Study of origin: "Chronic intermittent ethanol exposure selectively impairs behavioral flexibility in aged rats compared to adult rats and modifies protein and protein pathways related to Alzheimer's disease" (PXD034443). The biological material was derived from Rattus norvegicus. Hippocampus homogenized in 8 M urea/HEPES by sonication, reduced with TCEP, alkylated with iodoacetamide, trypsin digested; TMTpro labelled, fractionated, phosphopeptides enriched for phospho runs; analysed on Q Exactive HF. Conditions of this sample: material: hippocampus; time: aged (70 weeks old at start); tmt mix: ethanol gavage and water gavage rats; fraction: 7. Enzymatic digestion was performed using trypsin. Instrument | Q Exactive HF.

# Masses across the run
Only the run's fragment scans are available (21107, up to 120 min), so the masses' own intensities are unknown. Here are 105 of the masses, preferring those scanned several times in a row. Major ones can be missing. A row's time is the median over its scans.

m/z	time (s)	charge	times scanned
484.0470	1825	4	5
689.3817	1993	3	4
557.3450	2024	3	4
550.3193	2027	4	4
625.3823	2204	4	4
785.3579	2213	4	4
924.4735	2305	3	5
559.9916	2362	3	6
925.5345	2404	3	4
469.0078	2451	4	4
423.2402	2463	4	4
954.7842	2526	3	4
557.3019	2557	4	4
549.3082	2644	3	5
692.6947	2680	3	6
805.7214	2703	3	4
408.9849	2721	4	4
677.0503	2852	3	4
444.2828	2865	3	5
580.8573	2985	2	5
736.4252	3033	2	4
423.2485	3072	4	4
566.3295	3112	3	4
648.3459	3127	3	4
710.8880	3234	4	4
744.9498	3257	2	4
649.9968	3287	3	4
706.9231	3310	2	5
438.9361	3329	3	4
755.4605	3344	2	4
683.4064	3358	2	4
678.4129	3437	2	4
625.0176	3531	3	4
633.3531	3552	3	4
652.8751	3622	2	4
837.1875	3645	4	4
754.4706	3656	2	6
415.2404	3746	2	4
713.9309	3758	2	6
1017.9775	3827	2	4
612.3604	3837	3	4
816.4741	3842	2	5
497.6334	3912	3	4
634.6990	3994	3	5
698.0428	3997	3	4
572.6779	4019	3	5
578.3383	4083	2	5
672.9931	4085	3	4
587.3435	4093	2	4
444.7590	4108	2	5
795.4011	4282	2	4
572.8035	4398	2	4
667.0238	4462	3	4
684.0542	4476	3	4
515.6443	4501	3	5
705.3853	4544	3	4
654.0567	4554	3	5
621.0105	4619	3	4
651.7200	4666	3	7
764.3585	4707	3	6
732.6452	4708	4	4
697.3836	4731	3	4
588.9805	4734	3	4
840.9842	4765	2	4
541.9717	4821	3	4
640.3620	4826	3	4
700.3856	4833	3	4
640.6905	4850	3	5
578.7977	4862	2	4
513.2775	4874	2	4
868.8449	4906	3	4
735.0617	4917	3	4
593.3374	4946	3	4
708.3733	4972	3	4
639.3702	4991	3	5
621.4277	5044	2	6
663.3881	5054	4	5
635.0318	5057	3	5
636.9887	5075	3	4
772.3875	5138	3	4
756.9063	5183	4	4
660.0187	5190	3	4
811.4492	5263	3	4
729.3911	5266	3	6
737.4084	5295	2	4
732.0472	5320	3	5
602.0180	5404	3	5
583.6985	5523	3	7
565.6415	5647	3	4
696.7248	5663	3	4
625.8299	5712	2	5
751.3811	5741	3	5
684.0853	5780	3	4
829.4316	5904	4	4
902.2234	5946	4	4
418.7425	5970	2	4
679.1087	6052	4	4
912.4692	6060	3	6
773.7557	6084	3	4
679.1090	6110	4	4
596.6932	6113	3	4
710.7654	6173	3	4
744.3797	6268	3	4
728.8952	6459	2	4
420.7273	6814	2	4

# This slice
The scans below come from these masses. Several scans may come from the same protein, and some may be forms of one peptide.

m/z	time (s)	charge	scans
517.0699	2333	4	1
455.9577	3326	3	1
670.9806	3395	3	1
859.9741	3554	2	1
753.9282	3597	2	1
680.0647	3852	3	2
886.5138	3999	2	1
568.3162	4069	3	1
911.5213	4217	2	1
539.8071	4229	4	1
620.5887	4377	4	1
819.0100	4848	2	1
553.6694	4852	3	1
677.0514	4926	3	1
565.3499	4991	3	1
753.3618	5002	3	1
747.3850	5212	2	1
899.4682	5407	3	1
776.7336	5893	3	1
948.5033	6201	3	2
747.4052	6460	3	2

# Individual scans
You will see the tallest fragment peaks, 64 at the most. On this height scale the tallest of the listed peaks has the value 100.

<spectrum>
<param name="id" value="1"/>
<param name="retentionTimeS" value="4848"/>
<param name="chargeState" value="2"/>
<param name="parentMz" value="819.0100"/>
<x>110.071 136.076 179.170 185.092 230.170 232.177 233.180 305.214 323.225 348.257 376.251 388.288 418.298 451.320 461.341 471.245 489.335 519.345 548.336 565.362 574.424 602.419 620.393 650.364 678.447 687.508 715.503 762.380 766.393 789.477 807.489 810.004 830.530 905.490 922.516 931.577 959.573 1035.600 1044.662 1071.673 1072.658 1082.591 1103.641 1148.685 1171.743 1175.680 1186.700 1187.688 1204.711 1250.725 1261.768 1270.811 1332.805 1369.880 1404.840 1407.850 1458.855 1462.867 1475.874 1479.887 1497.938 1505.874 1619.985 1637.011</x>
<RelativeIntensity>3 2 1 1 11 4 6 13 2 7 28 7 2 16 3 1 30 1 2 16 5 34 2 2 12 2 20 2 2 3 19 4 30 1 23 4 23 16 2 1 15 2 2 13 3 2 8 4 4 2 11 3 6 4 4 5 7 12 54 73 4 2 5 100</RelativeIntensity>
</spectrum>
Assignments:
305.21  whole tag
348.26  a1
376.25  b1
451.32  y1
461.34  a2
471.25  int(LIDE)
489.34  b2
548.34  y2-NH3
565.36  y2
574.42  a3
602.42  b3
678.45  y3
687.51  a4
715.50  b4
789.48  y4-H2O
807.49  y4
810.00  precursor-H2O++
830.53  b5
905.49  y5-NH3
922.52  y5
931.58  a6
959.57  b6
1035.60  y6
1044.66  a7
1072.66  b7
1148.69  y7
1186.70  b8
1261.77  y8
1637.01  precursor
Match: (+304.21)-ALLIDELNK(+304.21)
Confidence in the match: very strong

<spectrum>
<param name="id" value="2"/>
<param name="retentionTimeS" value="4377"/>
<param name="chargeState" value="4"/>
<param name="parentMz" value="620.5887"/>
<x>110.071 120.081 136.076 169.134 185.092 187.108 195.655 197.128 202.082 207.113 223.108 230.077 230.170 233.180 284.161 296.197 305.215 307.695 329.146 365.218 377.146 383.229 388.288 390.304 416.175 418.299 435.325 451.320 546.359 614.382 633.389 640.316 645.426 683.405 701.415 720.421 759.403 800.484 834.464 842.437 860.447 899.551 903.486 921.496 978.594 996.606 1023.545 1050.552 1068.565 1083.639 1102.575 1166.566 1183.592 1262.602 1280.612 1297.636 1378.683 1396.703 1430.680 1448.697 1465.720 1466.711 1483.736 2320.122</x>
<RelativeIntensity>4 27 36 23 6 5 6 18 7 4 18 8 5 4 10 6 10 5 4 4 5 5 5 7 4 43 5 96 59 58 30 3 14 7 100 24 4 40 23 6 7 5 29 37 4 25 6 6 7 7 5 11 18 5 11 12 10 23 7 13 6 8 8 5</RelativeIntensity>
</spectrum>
Assignments:
120.08  F immonium
136.08  Y immonium
169.13  int(PV-CO)
185.09  int(SP)
187.11  int(VS)
197.13  int(PV)
202.08  int(SN)
230.08  int(DN)
284.16  int(VSP)
296.20  int(PVV)
305.22  whole tag
307.70  y2++
329.15  int(DNV)
377.15  int(FDN)
383.23  int(VSPV)
390.30  a1
416.18  int(DNVS)
418.30  b1
451.32  y1
546.36  b2
614.38  y2
633.39  b3
683.41  y3-H2O
701.42  y3
720.42  b4
800.48  y4
834.46  b5
899.55  y5
903.49  b6-H2O
921.50  b6
978.59  y6-H2O
996.61  y6
1050.55  b7-H2O
1068.57  b7
1083.64  y7
1166.57  b8-NH3
1183.59  b8
1280.61  b9-NH3
1297.64  b9
1378.68  b10-H2O
1396.70  b10
1465.72  b11-H2O
1466.71  b11-NH3
1483.74  b11
Match: (+304.21)-IQSSNSFDNVSPVVSYK(+304.21)
Confidence in the match: very strong

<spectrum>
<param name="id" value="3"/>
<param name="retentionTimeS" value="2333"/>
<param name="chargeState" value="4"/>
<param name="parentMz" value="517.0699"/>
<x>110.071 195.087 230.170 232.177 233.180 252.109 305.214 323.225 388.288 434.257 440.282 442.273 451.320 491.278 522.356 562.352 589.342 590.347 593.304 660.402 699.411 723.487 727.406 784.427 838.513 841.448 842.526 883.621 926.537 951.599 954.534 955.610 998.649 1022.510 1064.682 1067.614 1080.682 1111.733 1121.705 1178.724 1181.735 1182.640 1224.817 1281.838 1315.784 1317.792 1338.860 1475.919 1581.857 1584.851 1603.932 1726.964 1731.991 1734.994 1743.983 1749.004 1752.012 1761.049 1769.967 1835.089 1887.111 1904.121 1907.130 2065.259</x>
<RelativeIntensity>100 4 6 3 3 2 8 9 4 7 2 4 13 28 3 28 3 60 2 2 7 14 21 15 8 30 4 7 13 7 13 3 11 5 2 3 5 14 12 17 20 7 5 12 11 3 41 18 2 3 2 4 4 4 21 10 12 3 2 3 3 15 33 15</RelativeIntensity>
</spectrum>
Assignments:
110.07  H immonium
195.09  int(HG)
252.11  int(HGG)
305.21  whole tag
434.26  b1
451.32  y1
491.28  b2
562.35  a3
590.35  b3
699.41  a4
727.41  b4
784.43  b5
841.45  b6
883.62  y2
926.54  a7
954.53  b7
998.65  y3
1067.61  b8
1111.73  y4
1182.64  b9
1224.82  y5
1281.84  y6
1338.86  y7
1475.92  y8
2065.26  precursor
Match: (+304.21)-EGVHGGLIN(+0.98)K(+304.21)K(+304.21)
Confidence in the match: very strong

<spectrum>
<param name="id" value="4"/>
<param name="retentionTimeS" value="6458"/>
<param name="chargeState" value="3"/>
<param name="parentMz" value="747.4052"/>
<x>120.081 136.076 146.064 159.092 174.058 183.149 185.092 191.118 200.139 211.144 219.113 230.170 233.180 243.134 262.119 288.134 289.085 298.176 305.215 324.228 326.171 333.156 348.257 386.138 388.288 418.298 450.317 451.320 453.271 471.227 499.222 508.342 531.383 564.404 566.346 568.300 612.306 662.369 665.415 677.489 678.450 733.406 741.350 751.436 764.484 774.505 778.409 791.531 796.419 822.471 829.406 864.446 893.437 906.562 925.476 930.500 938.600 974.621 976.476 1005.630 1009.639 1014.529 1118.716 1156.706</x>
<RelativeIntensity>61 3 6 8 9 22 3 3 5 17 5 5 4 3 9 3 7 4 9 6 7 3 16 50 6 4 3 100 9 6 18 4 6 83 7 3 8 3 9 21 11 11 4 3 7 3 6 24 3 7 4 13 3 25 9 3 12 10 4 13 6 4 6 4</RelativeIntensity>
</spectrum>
Assignments:
120.08  F immonium
146.06  a1
174.06  b1
183.15  int(PL-CO)
191.12  int(FA-CO)
211.14  int(PL)
219.11  int(FA)
243.13  int(LE)
262.12  int(FN)
289.09  b2
305.22  whole tag
324.23  int(PLL)
326.17  int(DPL)
333.16  int(AFN)
386.14  b3
451.32  y1
453.27  int(PLLE)
471.23  a4
499.22  b4
564.40  y2
612.31  b5
677.49  y3
741.35  b6
774.51  y4-NH3
791.53  y4
938.60  y5
1009.64  y6
1156.71  y7
Match: (+42.01)-MDPLLEANGTFAFNLLK(+304.21)
Confidence in the match: very strong

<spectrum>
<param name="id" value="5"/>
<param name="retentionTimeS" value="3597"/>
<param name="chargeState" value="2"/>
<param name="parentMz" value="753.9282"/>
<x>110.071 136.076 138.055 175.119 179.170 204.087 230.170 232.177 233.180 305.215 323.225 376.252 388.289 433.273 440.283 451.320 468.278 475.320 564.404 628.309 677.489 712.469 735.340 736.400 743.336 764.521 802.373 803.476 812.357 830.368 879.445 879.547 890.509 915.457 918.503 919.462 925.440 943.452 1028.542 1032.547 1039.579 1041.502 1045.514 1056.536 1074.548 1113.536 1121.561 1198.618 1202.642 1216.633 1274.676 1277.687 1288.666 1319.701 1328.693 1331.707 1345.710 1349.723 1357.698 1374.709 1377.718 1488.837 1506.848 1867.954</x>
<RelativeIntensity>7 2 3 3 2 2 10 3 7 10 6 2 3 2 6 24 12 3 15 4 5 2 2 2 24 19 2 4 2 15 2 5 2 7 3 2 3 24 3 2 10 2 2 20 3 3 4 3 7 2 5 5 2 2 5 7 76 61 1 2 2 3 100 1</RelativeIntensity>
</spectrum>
Assignments:
136.08  Y immonium
305.22  whole tag
451.32  y1
468.28  b1
564.40  y2
628.31  b2
677.49  y3
743.34  b3
764.52  y4
802.37  a4
812.36  b4-H2O
830.37  b4
879.55  y5
915.46  a5
925.44  b5-H2O
943.45  b5
1028.54  a6
1039.58  y6
1056.54  b6
1506.85  precursor
Match: (+304.21)-YC(+57.02)DSLLK(+304.21)
Confidence in the match: very strong

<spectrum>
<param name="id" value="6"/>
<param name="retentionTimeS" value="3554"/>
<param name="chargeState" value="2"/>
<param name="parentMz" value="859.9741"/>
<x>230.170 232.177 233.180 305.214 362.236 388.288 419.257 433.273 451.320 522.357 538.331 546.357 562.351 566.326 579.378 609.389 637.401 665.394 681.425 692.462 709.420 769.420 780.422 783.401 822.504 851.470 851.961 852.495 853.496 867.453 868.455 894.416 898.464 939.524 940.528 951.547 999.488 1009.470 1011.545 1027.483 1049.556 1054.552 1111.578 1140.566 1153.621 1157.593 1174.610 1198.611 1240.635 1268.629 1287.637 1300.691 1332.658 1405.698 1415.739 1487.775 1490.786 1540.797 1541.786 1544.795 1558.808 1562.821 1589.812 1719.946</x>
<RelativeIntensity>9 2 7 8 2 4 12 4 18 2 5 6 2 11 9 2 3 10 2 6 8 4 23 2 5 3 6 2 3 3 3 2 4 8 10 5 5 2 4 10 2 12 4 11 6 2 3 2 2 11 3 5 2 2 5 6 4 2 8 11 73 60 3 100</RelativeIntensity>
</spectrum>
Assignments:
305.21  whole tag
419.26  b1
451.32  y1
538.33  a2
562.35  y2-NH3
566.33  b2
579.38  y2
637.40  a3
665.39  b3
692.46  y3
780.42  b4
852.50  y4
867.45  b5
868.46  b5 isotope
939.52  y5
940.53  y5 isotope
999.49  a6
1009.47  b6-H2O
1027.48  b6
1054.55  y6
1140.57  b7
1153.62  y7
1240.64  a8
1268.63  b8
1300.69  y8
Match: (+304.21)-NFVDSC(+57.02)LQK(+304.21)
Confidence in the match: very strong

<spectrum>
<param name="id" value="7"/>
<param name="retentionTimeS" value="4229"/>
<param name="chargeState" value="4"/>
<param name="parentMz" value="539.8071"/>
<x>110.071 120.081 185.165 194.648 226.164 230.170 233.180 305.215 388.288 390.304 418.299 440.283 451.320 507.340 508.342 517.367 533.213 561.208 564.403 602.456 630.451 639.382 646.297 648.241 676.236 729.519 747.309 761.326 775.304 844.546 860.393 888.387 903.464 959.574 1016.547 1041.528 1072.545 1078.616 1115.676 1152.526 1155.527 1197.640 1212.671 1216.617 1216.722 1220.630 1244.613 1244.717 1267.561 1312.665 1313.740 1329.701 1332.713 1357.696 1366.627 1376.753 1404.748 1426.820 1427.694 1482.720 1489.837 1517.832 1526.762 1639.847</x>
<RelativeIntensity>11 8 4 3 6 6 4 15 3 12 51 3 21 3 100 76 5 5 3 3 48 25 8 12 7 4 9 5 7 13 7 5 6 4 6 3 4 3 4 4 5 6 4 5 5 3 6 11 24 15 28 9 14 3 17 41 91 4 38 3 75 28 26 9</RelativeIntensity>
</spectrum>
Assignments:
226.16  y1++
305.22  whole tag
390.30  a1
418.30  b1
451.32  y1
508.34  y2
517.37  b2
561.21  int(DREC(+57.02))
602.46  a3
630.45  b3
639.38  y3
729.52  b4
844.55  b5
959.57  b6
1115.68  b7
1197.64  y7
1216.72  a8
1244.72  b8
1312.67  y8
1376.75  a9
1404.75  b9
1427.69  y9
1489.84  a10
1517.83  b10
1526.76  y10
1639.85  y11
Match: (+304.21)-IVLVDDREC(+57.02)LMGK(+304.21)
Confidence in the match: very strong

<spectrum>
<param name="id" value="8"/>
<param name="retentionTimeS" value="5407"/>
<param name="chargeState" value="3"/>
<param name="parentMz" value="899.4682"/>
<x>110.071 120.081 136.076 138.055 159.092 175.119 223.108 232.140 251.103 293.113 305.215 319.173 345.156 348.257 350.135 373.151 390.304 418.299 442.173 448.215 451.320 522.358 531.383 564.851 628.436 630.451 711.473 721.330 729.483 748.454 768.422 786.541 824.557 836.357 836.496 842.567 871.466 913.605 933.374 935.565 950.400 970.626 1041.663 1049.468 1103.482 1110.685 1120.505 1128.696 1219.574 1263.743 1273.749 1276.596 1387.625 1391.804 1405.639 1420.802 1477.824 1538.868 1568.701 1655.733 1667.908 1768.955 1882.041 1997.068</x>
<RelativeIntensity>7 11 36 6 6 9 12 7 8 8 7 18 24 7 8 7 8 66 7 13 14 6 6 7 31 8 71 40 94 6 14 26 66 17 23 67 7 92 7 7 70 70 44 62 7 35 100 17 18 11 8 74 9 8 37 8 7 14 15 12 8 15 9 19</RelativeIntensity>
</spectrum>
Assignments:
136.08  Y immonium
175.12  y1
223.11  int(SY-CO)
232.14  y2
251.10  int(SY)
293.11  int(YE)
305.22  whole tag
319.17  y3
350.14  int(YEG)
390.30  a1
418.30  b1
448.22  y4
628.44  b3
711.47  b4-H2O
721.33  y6
729.48  b4
824.56  b5-H2O
836.36  y7
842.57  b5
913.61  b6
933.37  y8-NH3
950.40  y8
970.63  b7
1041.66  b8
1049.47  y9
1103.48  y10-NH3
1110.69  b9-H2O
1120.51  y10
1128.70  b9
1219.57  y11
1273.75  b10-H2O
1276.60  y12
1387.63  y13-H2O
1405.64  y13
1420.80  b11
1477.82  b12
1568.70  y14
1655.73  y15
Match: (+304.21)-LPLTLAGASYEGVAVNDC(+57.02)IESGR
Confidence in the match: very strong

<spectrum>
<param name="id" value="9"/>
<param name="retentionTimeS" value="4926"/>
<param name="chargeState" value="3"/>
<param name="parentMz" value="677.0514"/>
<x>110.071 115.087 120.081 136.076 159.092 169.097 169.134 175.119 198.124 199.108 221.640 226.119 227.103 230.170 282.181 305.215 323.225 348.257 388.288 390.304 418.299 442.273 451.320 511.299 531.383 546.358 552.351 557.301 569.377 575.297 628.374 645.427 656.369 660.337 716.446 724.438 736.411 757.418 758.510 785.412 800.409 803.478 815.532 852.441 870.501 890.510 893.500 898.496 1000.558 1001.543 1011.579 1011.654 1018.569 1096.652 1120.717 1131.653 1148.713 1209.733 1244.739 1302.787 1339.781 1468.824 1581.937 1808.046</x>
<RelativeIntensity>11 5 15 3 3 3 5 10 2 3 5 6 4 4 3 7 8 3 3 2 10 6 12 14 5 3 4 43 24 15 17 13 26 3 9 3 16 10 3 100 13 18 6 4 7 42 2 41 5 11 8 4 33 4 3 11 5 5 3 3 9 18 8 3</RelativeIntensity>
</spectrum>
Assignments:
110.07  H immonium
120.08  F immonium
169.10  int(PA)
175.12  y1
221.64  b1++
282.18  int(PAI)
305.22  whole tag
442.27  b1
552.35  y5-NH3
557.30  b2
569.38  y5
628.37  a3
656.37  b3
716.45  y6
757.42  a4
785.41  b4
803.48  y7
870.50  a5
890.51  y8
898.50  b5
1000.56  y9-H2O
1001.54  y9-NH3
1011.58  b6
1018.57  y9
1131.65  y10
1244.74  y11
Match: (+304.21)-HDVELLQSSFPAILR
Confidence in the match: very strong

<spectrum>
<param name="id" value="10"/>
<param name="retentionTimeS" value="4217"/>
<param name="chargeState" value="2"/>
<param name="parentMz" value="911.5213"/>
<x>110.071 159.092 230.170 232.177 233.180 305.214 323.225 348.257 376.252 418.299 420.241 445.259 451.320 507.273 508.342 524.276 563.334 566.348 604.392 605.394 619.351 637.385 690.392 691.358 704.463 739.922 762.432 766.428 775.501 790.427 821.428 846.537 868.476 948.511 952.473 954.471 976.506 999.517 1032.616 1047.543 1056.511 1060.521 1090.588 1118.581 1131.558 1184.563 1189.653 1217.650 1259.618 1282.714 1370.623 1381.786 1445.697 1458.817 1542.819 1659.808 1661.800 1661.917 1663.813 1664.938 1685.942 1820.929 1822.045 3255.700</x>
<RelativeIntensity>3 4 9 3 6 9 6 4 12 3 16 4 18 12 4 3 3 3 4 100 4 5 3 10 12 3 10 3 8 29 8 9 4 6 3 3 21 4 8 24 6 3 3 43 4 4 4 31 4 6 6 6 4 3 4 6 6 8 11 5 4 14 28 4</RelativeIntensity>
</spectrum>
Assignments:
159.09  W immonium
305.21  whole tag
420.24  b1
451.32  y1
507.27  b2
508.34  y2
566.35  y8++
605.39  y3
691.36  b4
704.46  y4
762.43  a5
775.50  y5
790.43  b5
846.54  y6
948.51  a6
976.51  b6
1032.62  y7
1047.54  b7
1090.59  a8
1118.58  b8
1189.65  a9
1217.65  b9
1822.05  precursor
Match: (+304.21)-DSPSVWAAVPGK(+304.21)
Confidence in the match: very strong

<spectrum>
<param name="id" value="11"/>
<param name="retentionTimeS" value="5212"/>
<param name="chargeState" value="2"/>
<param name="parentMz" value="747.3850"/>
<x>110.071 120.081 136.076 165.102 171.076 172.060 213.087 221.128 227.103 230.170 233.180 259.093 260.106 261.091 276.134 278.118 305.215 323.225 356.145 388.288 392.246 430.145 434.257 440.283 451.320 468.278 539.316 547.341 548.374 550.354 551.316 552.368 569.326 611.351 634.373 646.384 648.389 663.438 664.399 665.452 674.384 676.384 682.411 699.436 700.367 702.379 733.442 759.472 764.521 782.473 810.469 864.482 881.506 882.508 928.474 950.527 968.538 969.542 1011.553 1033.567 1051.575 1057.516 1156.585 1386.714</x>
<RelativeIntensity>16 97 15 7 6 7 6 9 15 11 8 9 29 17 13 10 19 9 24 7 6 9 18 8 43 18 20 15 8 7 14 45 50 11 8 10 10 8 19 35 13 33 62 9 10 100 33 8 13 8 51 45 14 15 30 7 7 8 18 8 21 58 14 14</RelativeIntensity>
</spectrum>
Assignments:
120.08  F immonium
136.08  Y immonium
260.11  y2-H2O
261.09  y2-NH3
278.12  y2
305.22  whole tag
440.28  a1
468.28  b1
551.32  b2-H2O
569.33  b2
664.40  b3-H2O
682.41  b3
782.47  a4
810.47  b4
864.48  b5-NH3
881.51  b5
882.51  b5 isotope
950.53  b6-H2O
968.54  b6
969.54  b6 isotope
1051.58  b7-H2O
Match: (+304.21)-YTLQASTFQM
Confidence in the match: very strong

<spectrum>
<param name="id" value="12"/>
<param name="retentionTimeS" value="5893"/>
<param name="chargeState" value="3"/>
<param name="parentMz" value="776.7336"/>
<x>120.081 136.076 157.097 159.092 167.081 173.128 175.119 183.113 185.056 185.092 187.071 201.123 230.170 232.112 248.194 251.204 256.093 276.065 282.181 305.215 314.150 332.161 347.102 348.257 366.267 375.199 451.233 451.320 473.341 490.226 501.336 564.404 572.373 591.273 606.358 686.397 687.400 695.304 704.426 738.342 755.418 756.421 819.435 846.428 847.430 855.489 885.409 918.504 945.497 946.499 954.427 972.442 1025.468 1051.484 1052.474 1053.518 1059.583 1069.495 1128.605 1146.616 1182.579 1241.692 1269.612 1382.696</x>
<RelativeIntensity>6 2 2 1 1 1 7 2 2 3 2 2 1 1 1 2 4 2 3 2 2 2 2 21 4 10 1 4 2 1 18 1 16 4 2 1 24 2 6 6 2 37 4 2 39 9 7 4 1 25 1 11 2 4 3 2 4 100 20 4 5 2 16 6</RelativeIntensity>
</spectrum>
Assignments:
120.08  F immonium
157.10  int(PS-CO)
167.08  int(PS-H2O)
173.13  int(IS-CO)
175.12  y1
183.11  int(IS-H2O)
185.09  int(PS)
187.07  int(AD)
201.12  int(IS)
276.07  int(DC(+57.02))
305.22  whole tag
314.15  int(PSF-H2O)
332.16  int(PSF)
347.10  int(ADC(+57.02))
375.20  y3
473.34  a2
490.23  y4
501.34  b2
572.37  b3
591.27  y5
687.40  b4
695.30  int(PSFFTD)
738.34  y6
819.44  a5
847.43  b5
885.41  y7
918.50  a6
946.50  b6
954.43  y8-H2O
972.44  y8
1051.48  y9-H2O
1052.47  y9-NH3
1059.58  b7
1069.50  y9
1128.61  b8-H2O
1146.62  b8
1182.58  y10
1241.69  b9-H2O
1269.61  y11
1382.70  y12
Match: (+304.21)-PVADC(+57.02)VISIPSFFTDAER
Confidence in the match: very strong

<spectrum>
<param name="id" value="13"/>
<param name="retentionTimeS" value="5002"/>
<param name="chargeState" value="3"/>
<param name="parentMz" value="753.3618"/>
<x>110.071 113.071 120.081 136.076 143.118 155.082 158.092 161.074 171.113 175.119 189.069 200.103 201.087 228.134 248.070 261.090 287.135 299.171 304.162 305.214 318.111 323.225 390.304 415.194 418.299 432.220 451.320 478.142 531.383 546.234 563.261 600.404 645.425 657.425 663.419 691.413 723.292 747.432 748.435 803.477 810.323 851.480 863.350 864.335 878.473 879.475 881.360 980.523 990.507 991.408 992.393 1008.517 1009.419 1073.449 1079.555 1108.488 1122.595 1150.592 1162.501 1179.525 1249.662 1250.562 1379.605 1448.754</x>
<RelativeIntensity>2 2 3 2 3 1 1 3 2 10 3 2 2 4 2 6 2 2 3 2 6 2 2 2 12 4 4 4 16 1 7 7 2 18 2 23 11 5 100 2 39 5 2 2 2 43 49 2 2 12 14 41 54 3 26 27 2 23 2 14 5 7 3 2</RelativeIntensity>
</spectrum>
Assignments:
143.12  int(AV-CO)
158.09  y1-NH3
161.07  int(GM-CO)
171.11  int(AV)
175.12  y1
189.07  int(GM)
200.10  int(QA)
201.09  int(EA)
228.13  int(VQ)
248.07  int(SC(+57.02))
261.09  int(ME)
287.14  y2-NH3
299.17  int(AVQ)
304.16  y2
305.21  whole tag
318.11  int(GME)
390.30  a1
415.19  y3-NH3
418.30  b1
432.22  y3
478.14  int(C(+57.02)GME)
531.38  b2
546.23  y4-NH3
563.26  y4
663.42  a3
691.41  b3
723.29  y5
748.44  b4
810.32  y6
851.48  a5
863.35  y7-H2O
879.48  b5
881.36  y7
980.52  a6
990.51  b6-H2O
991.41  y8-H2O
992.39  y8-NH3
1008.52  b6
1009.42  y8
1079.56  b7
1108.49  y9
1122.60  a8
1150.59  b8
1162.50  y10-NH3
1179.53  y10
1249.66  b9
1250.56  y11
1379.61  y12
1448.75  b11
Match: (+304.21)-LLC(+57.02)GMEAAVQASC(+57.02)MQER
Confidence in the match: very strong

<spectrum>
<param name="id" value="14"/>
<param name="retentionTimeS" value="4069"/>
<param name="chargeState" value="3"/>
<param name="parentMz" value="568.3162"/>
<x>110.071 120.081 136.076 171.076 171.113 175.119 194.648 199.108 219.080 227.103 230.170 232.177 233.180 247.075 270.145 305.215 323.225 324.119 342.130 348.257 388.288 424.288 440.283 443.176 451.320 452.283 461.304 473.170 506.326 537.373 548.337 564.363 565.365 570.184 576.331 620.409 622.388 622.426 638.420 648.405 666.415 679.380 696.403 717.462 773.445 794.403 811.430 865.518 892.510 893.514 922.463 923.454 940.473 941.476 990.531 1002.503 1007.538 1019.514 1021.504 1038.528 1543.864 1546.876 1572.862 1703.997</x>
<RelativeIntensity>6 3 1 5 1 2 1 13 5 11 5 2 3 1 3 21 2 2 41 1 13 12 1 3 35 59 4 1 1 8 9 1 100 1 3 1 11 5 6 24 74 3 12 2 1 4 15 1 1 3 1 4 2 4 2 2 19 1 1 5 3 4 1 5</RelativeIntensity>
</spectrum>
Assignments:
120.08  F immonium
171.11  int(TP-CO)
199.11  int(TP)
219.08  int(DM-CO)
227.10  int(PE)
247.08  int(DM)
305.22  whole tag
324.12  int(PED-H2O)
342.13  int(PED)
424.29  a1
443.18  int(TPED)
451.32  y1
452.28  b1
473.17  int(PEDM)
537.37  a2
548.34  y2-NH3
565.37  b2
638.42  a3
648.41  b3-H2O
666.42  b3
679.38  y3-NH3
696.40  y3
794.40  y4-NH3
811.43  y4
892.51  b5
922.46  y5-H2O
923.45  y5-NH3
940.47  y5
1007.54  b6
1019.51  y6-H2O
Match: (+304.21)-FITPEDMNK(+304.21)
Confidence in the match: very strong

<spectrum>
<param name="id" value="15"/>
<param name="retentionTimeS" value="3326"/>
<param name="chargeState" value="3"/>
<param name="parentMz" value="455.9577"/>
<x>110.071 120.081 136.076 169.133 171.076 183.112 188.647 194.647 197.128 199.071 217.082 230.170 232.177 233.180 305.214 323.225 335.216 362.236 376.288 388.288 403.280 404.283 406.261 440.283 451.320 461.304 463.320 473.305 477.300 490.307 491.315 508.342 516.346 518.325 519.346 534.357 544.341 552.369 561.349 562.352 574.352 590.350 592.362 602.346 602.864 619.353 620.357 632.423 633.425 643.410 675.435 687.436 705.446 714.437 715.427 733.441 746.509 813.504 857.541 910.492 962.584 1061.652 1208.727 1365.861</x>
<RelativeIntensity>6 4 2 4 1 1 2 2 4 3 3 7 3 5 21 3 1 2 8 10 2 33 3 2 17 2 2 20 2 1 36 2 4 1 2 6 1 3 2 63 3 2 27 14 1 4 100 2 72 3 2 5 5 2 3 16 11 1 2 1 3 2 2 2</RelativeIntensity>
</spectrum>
Assignments:
183.11  int(VT(-18.01))
199.07  int(SE-H2O)
217.08  int(SE)
305.21  whole tag
376.29  a1
404.28  b1
451.32  y1
463.32  a2
473.31  b2-H2O
491.32  b2
516.35  y2-H2O
534.36  y2
592.36  a3
602.35  b3-H2O
620.36  b3
633.43  y3
705.45  a4
715.43  b4-H2O
733.44  b4
746.51  y4
857.54  y5-H2O
962.58  y6
1365.86  precursor
Match: (+304.21)-VSEIVT(-18.01)K(+304.21)
Confidence in the match: strong

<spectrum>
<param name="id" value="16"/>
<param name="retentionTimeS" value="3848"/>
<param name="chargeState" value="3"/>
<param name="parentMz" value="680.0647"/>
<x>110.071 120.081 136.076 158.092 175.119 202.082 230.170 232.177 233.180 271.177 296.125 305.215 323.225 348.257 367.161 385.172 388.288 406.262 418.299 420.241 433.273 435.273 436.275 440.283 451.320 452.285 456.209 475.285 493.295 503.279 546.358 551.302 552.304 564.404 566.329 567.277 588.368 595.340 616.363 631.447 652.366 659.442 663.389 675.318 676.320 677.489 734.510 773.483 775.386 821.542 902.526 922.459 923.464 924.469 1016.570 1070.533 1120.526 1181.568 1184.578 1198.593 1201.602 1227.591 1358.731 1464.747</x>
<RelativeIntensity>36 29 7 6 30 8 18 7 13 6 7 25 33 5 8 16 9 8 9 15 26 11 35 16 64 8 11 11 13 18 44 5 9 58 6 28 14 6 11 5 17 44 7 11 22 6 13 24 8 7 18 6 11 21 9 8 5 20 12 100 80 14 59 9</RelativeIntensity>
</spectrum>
Assignments:
305.22  whole tag
433.27  b1
451.32  y1
546.36  b2
564.40  y2
631.45  a3
659.44  b3
677.49  y3
734.51  y4
773.48  b4
821.54  y5
902.53  b5
1016.57  b6
Match: (+304.21)-QLLNENSNSGIIK(+304.21)
Confidence in the match: very strong

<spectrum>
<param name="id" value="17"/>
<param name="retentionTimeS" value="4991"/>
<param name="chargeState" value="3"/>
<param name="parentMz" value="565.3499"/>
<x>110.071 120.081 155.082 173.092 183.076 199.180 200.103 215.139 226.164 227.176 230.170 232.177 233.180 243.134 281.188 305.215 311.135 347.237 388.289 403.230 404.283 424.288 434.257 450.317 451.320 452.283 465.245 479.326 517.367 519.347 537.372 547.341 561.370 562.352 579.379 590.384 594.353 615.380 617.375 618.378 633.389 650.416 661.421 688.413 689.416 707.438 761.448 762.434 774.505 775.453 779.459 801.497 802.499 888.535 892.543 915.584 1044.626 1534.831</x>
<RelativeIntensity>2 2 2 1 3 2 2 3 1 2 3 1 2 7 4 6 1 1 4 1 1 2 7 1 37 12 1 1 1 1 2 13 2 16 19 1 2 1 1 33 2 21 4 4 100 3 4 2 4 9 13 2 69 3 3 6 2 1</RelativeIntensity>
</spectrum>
Assignments:
199.18  int(LL-CO)
200.10  int(AQ)
215.14  int(LE-CO)
226.16  y1++
227.18  int(LL)
243.13  int(LE)
305.22  whole tag
434.26  b1
451.32  y1
519.35  a2
547.34  b2
561.37  y2-H2O
562.35  y2-NH3
579.38  y2
590.38  a3
618.38  b3
633.39  y3-NH3
650.42  y3
661.42  a4
689.42  b4
761.45  y4-H2O
762.43  y4-NH3
774.51  a5
779.46  y4
802.50  b5
892.54  y5
915.58  b6
1044.63  b7
Match: (+304.21)-ELAALLEAQK(+304.21)
Confidence in the match: very strong

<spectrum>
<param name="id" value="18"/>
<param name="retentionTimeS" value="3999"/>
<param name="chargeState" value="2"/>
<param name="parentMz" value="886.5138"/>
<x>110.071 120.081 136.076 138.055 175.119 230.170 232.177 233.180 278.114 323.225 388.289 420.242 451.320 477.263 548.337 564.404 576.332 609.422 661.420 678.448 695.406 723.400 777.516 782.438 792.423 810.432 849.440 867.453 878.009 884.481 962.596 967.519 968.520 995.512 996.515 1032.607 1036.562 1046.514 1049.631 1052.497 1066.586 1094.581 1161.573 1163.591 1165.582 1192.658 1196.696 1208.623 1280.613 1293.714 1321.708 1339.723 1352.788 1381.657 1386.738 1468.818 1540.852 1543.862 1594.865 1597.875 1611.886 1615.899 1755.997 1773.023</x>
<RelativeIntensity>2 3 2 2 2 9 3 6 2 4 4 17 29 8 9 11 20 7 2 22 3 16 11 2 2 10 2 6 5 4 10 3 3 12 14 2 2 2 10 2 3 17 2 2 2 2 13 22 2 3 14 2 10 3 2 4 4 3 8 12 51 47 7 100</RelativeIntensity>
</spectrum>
Assignments:
120.08  F immonium
420.24  b1
451.32  y1
477.26  b2
548.34  a3
564.40  y2
576.33  b3
661.42  y3-NH3
678.45  y3
695.41  a4
723.40  b4
777.52  y4
782.44  a5
792.42  b5-H2O
810.43  b5
849.44  b6-H2O
867.45  b6
878.01  precursor-NH3++
962.60  y6
967.52  a7
968.52  a7 isotope
995.51  b7
996.52  b7 isotope
1032.61  y7-NH3
1049.63  y7
1066.59  a8
1094.58  b8
1196.70  y8
1208.62  b9
1293.71  a10
1321.71  b10
1352.79  y10
Match: (+304.21)-N(+0.98)GVFSGQVNIK(+304.21)
Confidence in the match: very strong

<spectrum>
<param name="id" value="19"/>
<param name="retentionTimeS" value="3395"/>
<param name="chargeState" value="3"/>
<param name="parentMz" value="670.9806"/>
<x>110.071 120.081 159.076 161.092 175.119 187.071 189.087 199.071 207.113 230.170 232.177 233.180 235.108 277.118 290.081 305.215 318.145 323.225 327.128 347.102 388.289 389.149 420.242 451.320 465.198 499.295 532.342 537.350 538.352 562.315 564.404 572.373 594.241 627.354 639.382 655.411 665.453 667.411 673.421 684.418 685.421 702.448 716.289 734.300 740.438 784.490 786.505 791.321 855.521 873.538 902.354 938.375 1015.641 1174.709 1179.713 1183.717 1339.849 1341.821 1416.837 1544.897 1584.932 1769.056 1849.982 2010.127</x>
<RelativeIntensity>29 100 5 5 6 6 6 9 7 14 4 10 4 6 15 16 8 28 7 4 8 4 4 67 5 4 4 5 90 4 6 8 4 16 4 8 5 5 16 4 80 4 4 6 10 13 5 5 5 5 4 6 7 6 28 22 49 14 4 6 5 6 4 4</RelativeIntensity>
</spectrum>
Assignments:
120.08  F immonium
159.08  int(GT)
161.09  a2
187.07  int(EG)
189.09  b2
207.11  int(SF-CO)
235.11  int(SF)
277.12  int(FE)
290.08  int(EC(+57.02))
305.22  whole tag
318.15  b3-H2O
347.10  int(GEC(+57.02))
389.15  int(C(+57.02)EV)
451.32  y1
465.20  b4
538.35  y2
594.24  b5
667.41  y3-H2O
685.42  y3
734.30  b7-H2O
784.49  y4
791.32  b8-H2O
938.38  b9
Match: TSFEEGTGEC(+57.02)EVFSK(+304.21)
Confidence in the match: very strong

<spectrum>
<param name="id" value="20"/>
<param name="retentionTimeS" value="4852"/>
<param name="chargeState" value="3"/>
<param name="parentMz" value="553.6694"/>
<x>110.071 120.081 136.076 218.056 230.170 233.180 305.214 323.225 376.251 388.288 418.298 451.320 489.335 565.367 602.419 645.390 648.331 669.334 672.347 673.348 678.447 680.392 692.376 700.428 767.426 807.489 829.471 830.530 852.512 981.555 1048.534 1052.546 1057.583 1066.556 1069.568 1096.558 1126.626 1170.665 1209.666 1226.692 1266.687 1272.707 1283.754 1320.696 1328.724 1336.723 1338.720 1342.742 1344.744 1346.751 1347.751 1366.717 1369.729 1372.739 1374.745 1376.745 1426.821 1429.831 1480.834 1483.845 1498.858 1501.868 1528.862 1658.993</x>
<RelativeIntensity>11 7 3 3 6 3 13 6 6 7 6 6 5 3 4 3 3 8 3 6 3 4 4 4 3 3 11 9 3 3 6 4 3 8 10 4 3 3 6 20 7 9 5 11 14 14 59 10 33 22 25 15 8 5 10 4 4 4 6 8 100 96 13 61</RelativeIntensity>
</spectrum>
Assignments:
305.21  whole tag
376.25  b1
451.32  y1
489.34  b2
565.37  y2
602.42  b3
678.45  y3
829.47  y4
830.53  b5
981.56  b6
1057.58  y6
1170.67  y7
1283.75  y8
1658.99  precursor
Match: (+304.21)-ALLIDELNK(+304.21), carrying a sodium ion in place of a proton (+21.982 Da) at an undetermined site
Confidence in the match: weak

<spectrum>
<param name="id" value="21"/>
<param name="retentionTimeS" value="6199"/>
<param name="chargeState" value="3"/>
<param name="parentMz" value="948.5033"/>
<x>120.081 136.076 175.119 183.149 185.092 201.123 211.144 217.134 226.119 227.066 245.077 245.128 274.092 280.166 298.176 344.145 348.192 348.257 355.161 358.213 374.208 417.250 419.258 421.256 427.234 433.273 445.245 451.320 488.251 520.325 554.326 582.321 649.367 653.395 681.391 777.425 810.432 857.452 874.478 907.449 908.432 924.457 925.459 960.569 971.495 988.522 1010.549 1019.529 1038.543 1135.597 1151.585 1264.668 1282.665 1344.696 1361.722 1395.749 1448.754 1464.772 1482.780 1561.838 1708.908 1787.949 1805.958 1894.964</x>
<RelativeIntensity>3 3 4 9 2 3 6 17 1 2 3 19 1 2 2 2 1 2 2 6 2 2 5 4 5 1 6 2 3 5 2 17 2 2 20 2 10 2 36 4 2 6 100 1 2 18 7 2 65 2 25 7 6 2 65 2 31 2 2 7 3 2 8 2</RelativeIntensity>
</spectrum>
Assignments:
120.08  F immonium
136.08  Y immonium
175.12  y1
183.15  int(IP-CO)
185.09  int(SP)
201.12  int(LS)
211.14  int(IP)
217.13  int(PF-CO)
226.12  int(PQ)
227.07  int(ED-H2O)
245.08  int(ED)
245.13  int(PF)
280.17  int(LSP-H2O)
298.18  int(LSP)
344.15  int(VED)
348.19  int(FLS)
355.16  int(PQE)
358.21  int(IPF)
374.21  int(PIY)
419.26  b1
421.26  y3
445.25  int(PFLS)
488.25  int(PIYN)
520.33  y4
554.33  a2
582.32  b2
649.37  y5
653.40  a3
681.39  b3
777.43  y6
810.43  b4
857.45  y7-NH3
874.48  y7
907.45  b5-H2O
908.43  b5-NH3
925.46  b5
971.50  y8-NH3
988.52  y8
1010.55  a6
1038.54  b6
1135.60  b7
1151.59  y9
1264.67  y10
1282.67  b8
1344.70  y11-NH3
1361.72  y11
1395.75  b9
1448.75  y12
1464.77  b10-H2O
1482.78  b10
1561.84  y13
1708.91  y14
1787.95  y15-H2O
1805.96  y15
Match: (+304.21)-NYVEDIPFLSPIYNPQEVFVR
Confidence in the match: very strong

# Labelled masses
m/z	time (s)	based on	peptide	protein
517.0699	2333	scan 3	(+304.21)-EGVHGGLIN(+0.98)K(+304.21)K(+304.21)	Pfn1
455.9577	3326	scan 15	(+304.21)-VSEIVT(-18.01)K(+304.21)	Hspa4l
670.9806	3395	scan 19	TSFEEGTGEC(+57.02)EVFSK(+304.21)	Hspa4l
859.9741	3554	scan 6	(+304.21)-NFVDSC(+57.02)LQK(+304.21)	Taok2 (or a close relative)
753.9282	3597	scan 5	(+304.21)-YC(+57.02)DSLLK(+304.21)	Cul1
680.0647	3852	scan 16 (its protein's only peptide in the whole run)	(+304.21)-QLLNENSNSGIIK(+304.21)	Adcy8 (rests on one peptide)
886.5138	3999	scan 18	(+304.21)-N(+0.98)GVFSGQVNIK(+304.21)	Anln
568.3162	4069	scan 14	(+304.21)-FITPEDMNK(+304.21)	Hspa4l
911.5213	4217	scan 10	(+304.21)-DSPSVWAAVPGK(+304.21)	Pfn1
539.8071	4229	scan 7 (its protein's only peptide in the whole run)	(+304.21)-IVLVDDREC(+57.02)LMGK(+304.21)	Pfas (rests on one peptide)
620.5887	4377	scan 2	(+304.21)-IQSSNSFDNVSPVVSYK(+304.21)	Itgav
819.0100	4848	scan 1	(+304.21)-ALLIDELNK(+304.21)	Anln
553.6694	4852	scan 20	(+304.21)-ALLIDELNK(+304.21), carrying a sodium ion in place of a proton (+21.982 Da) at an undetermined site (only a guess)	Anln, if the peptide is right
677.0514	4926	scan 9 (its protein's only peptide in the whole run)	(+304.21)-HDVELLQSSFPAILR	Asphd1 (rests on one peptide)
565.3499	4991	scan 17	(+304.21)-ELAALLEAQK(+304.21)	Taok2
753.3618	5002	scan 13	(+304.21)-LLC(+57.02)GMEAAVQASC(+57.02)MQER	Snph
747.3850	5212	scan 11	(+304.21)-YTLQASTFQM	Cul1
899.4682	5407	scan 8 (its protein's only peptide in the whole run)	(+304.21)-LPLTLAGASYEGVAVNDC(+57.02)IESGR	Ppox (rests on one peptide)
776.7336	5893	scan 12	(+304.21)-PVADC(+57.02)VISIPSFFTDAER	Hspa4l
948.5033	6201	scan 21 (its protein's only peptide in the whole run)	(+304.21)-NYVEDIPFLSPIYNPQEVFVR	Acp6 (rests on one peptide)
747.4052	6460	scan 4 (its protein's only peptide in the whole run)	(+42.01)-MDPLLEANGTFAFNLLK(+304.21)	a variant or close relative of Serpinb6a (rests on one peptide)

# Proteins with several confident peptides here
- Scans 1 and 18: 2 peptides of Anillin, actin binding protein (Anln, A0A8I6AE50). These scans cover residues 697-707 and 761-769 of its 1134 residues. Scan 20 may belong here too.
- Scans 3 and 10: 2 peptides of Profilin-1 (Pfn1, P62963). These scans cover residues 27-38 and 117-127 of its 140 residues.
- Scans 5 and 11: 2 peptides of Cullin-1 (Cul1, B1WBY1). These scans cover residues 425-431 and 599-608 of its 776 residues.
- Scans 6 and 17: 2 peptides of Serine/threonine-protein kinase TAO2 (Taok2, Q9JLS3). These scans cover residues 256-264 and 577-586 of its 1235 residues. 1 of the peptides could also come from a close relative.
- Scans 12, 14, 15 and 19: 4 peptides of Heat shock 70 kDa protein 4L (Hspa4l, F7F2F3). These scans cover residues 315-332, 587-601, 821-829 and 947-953 of its 1017 residues.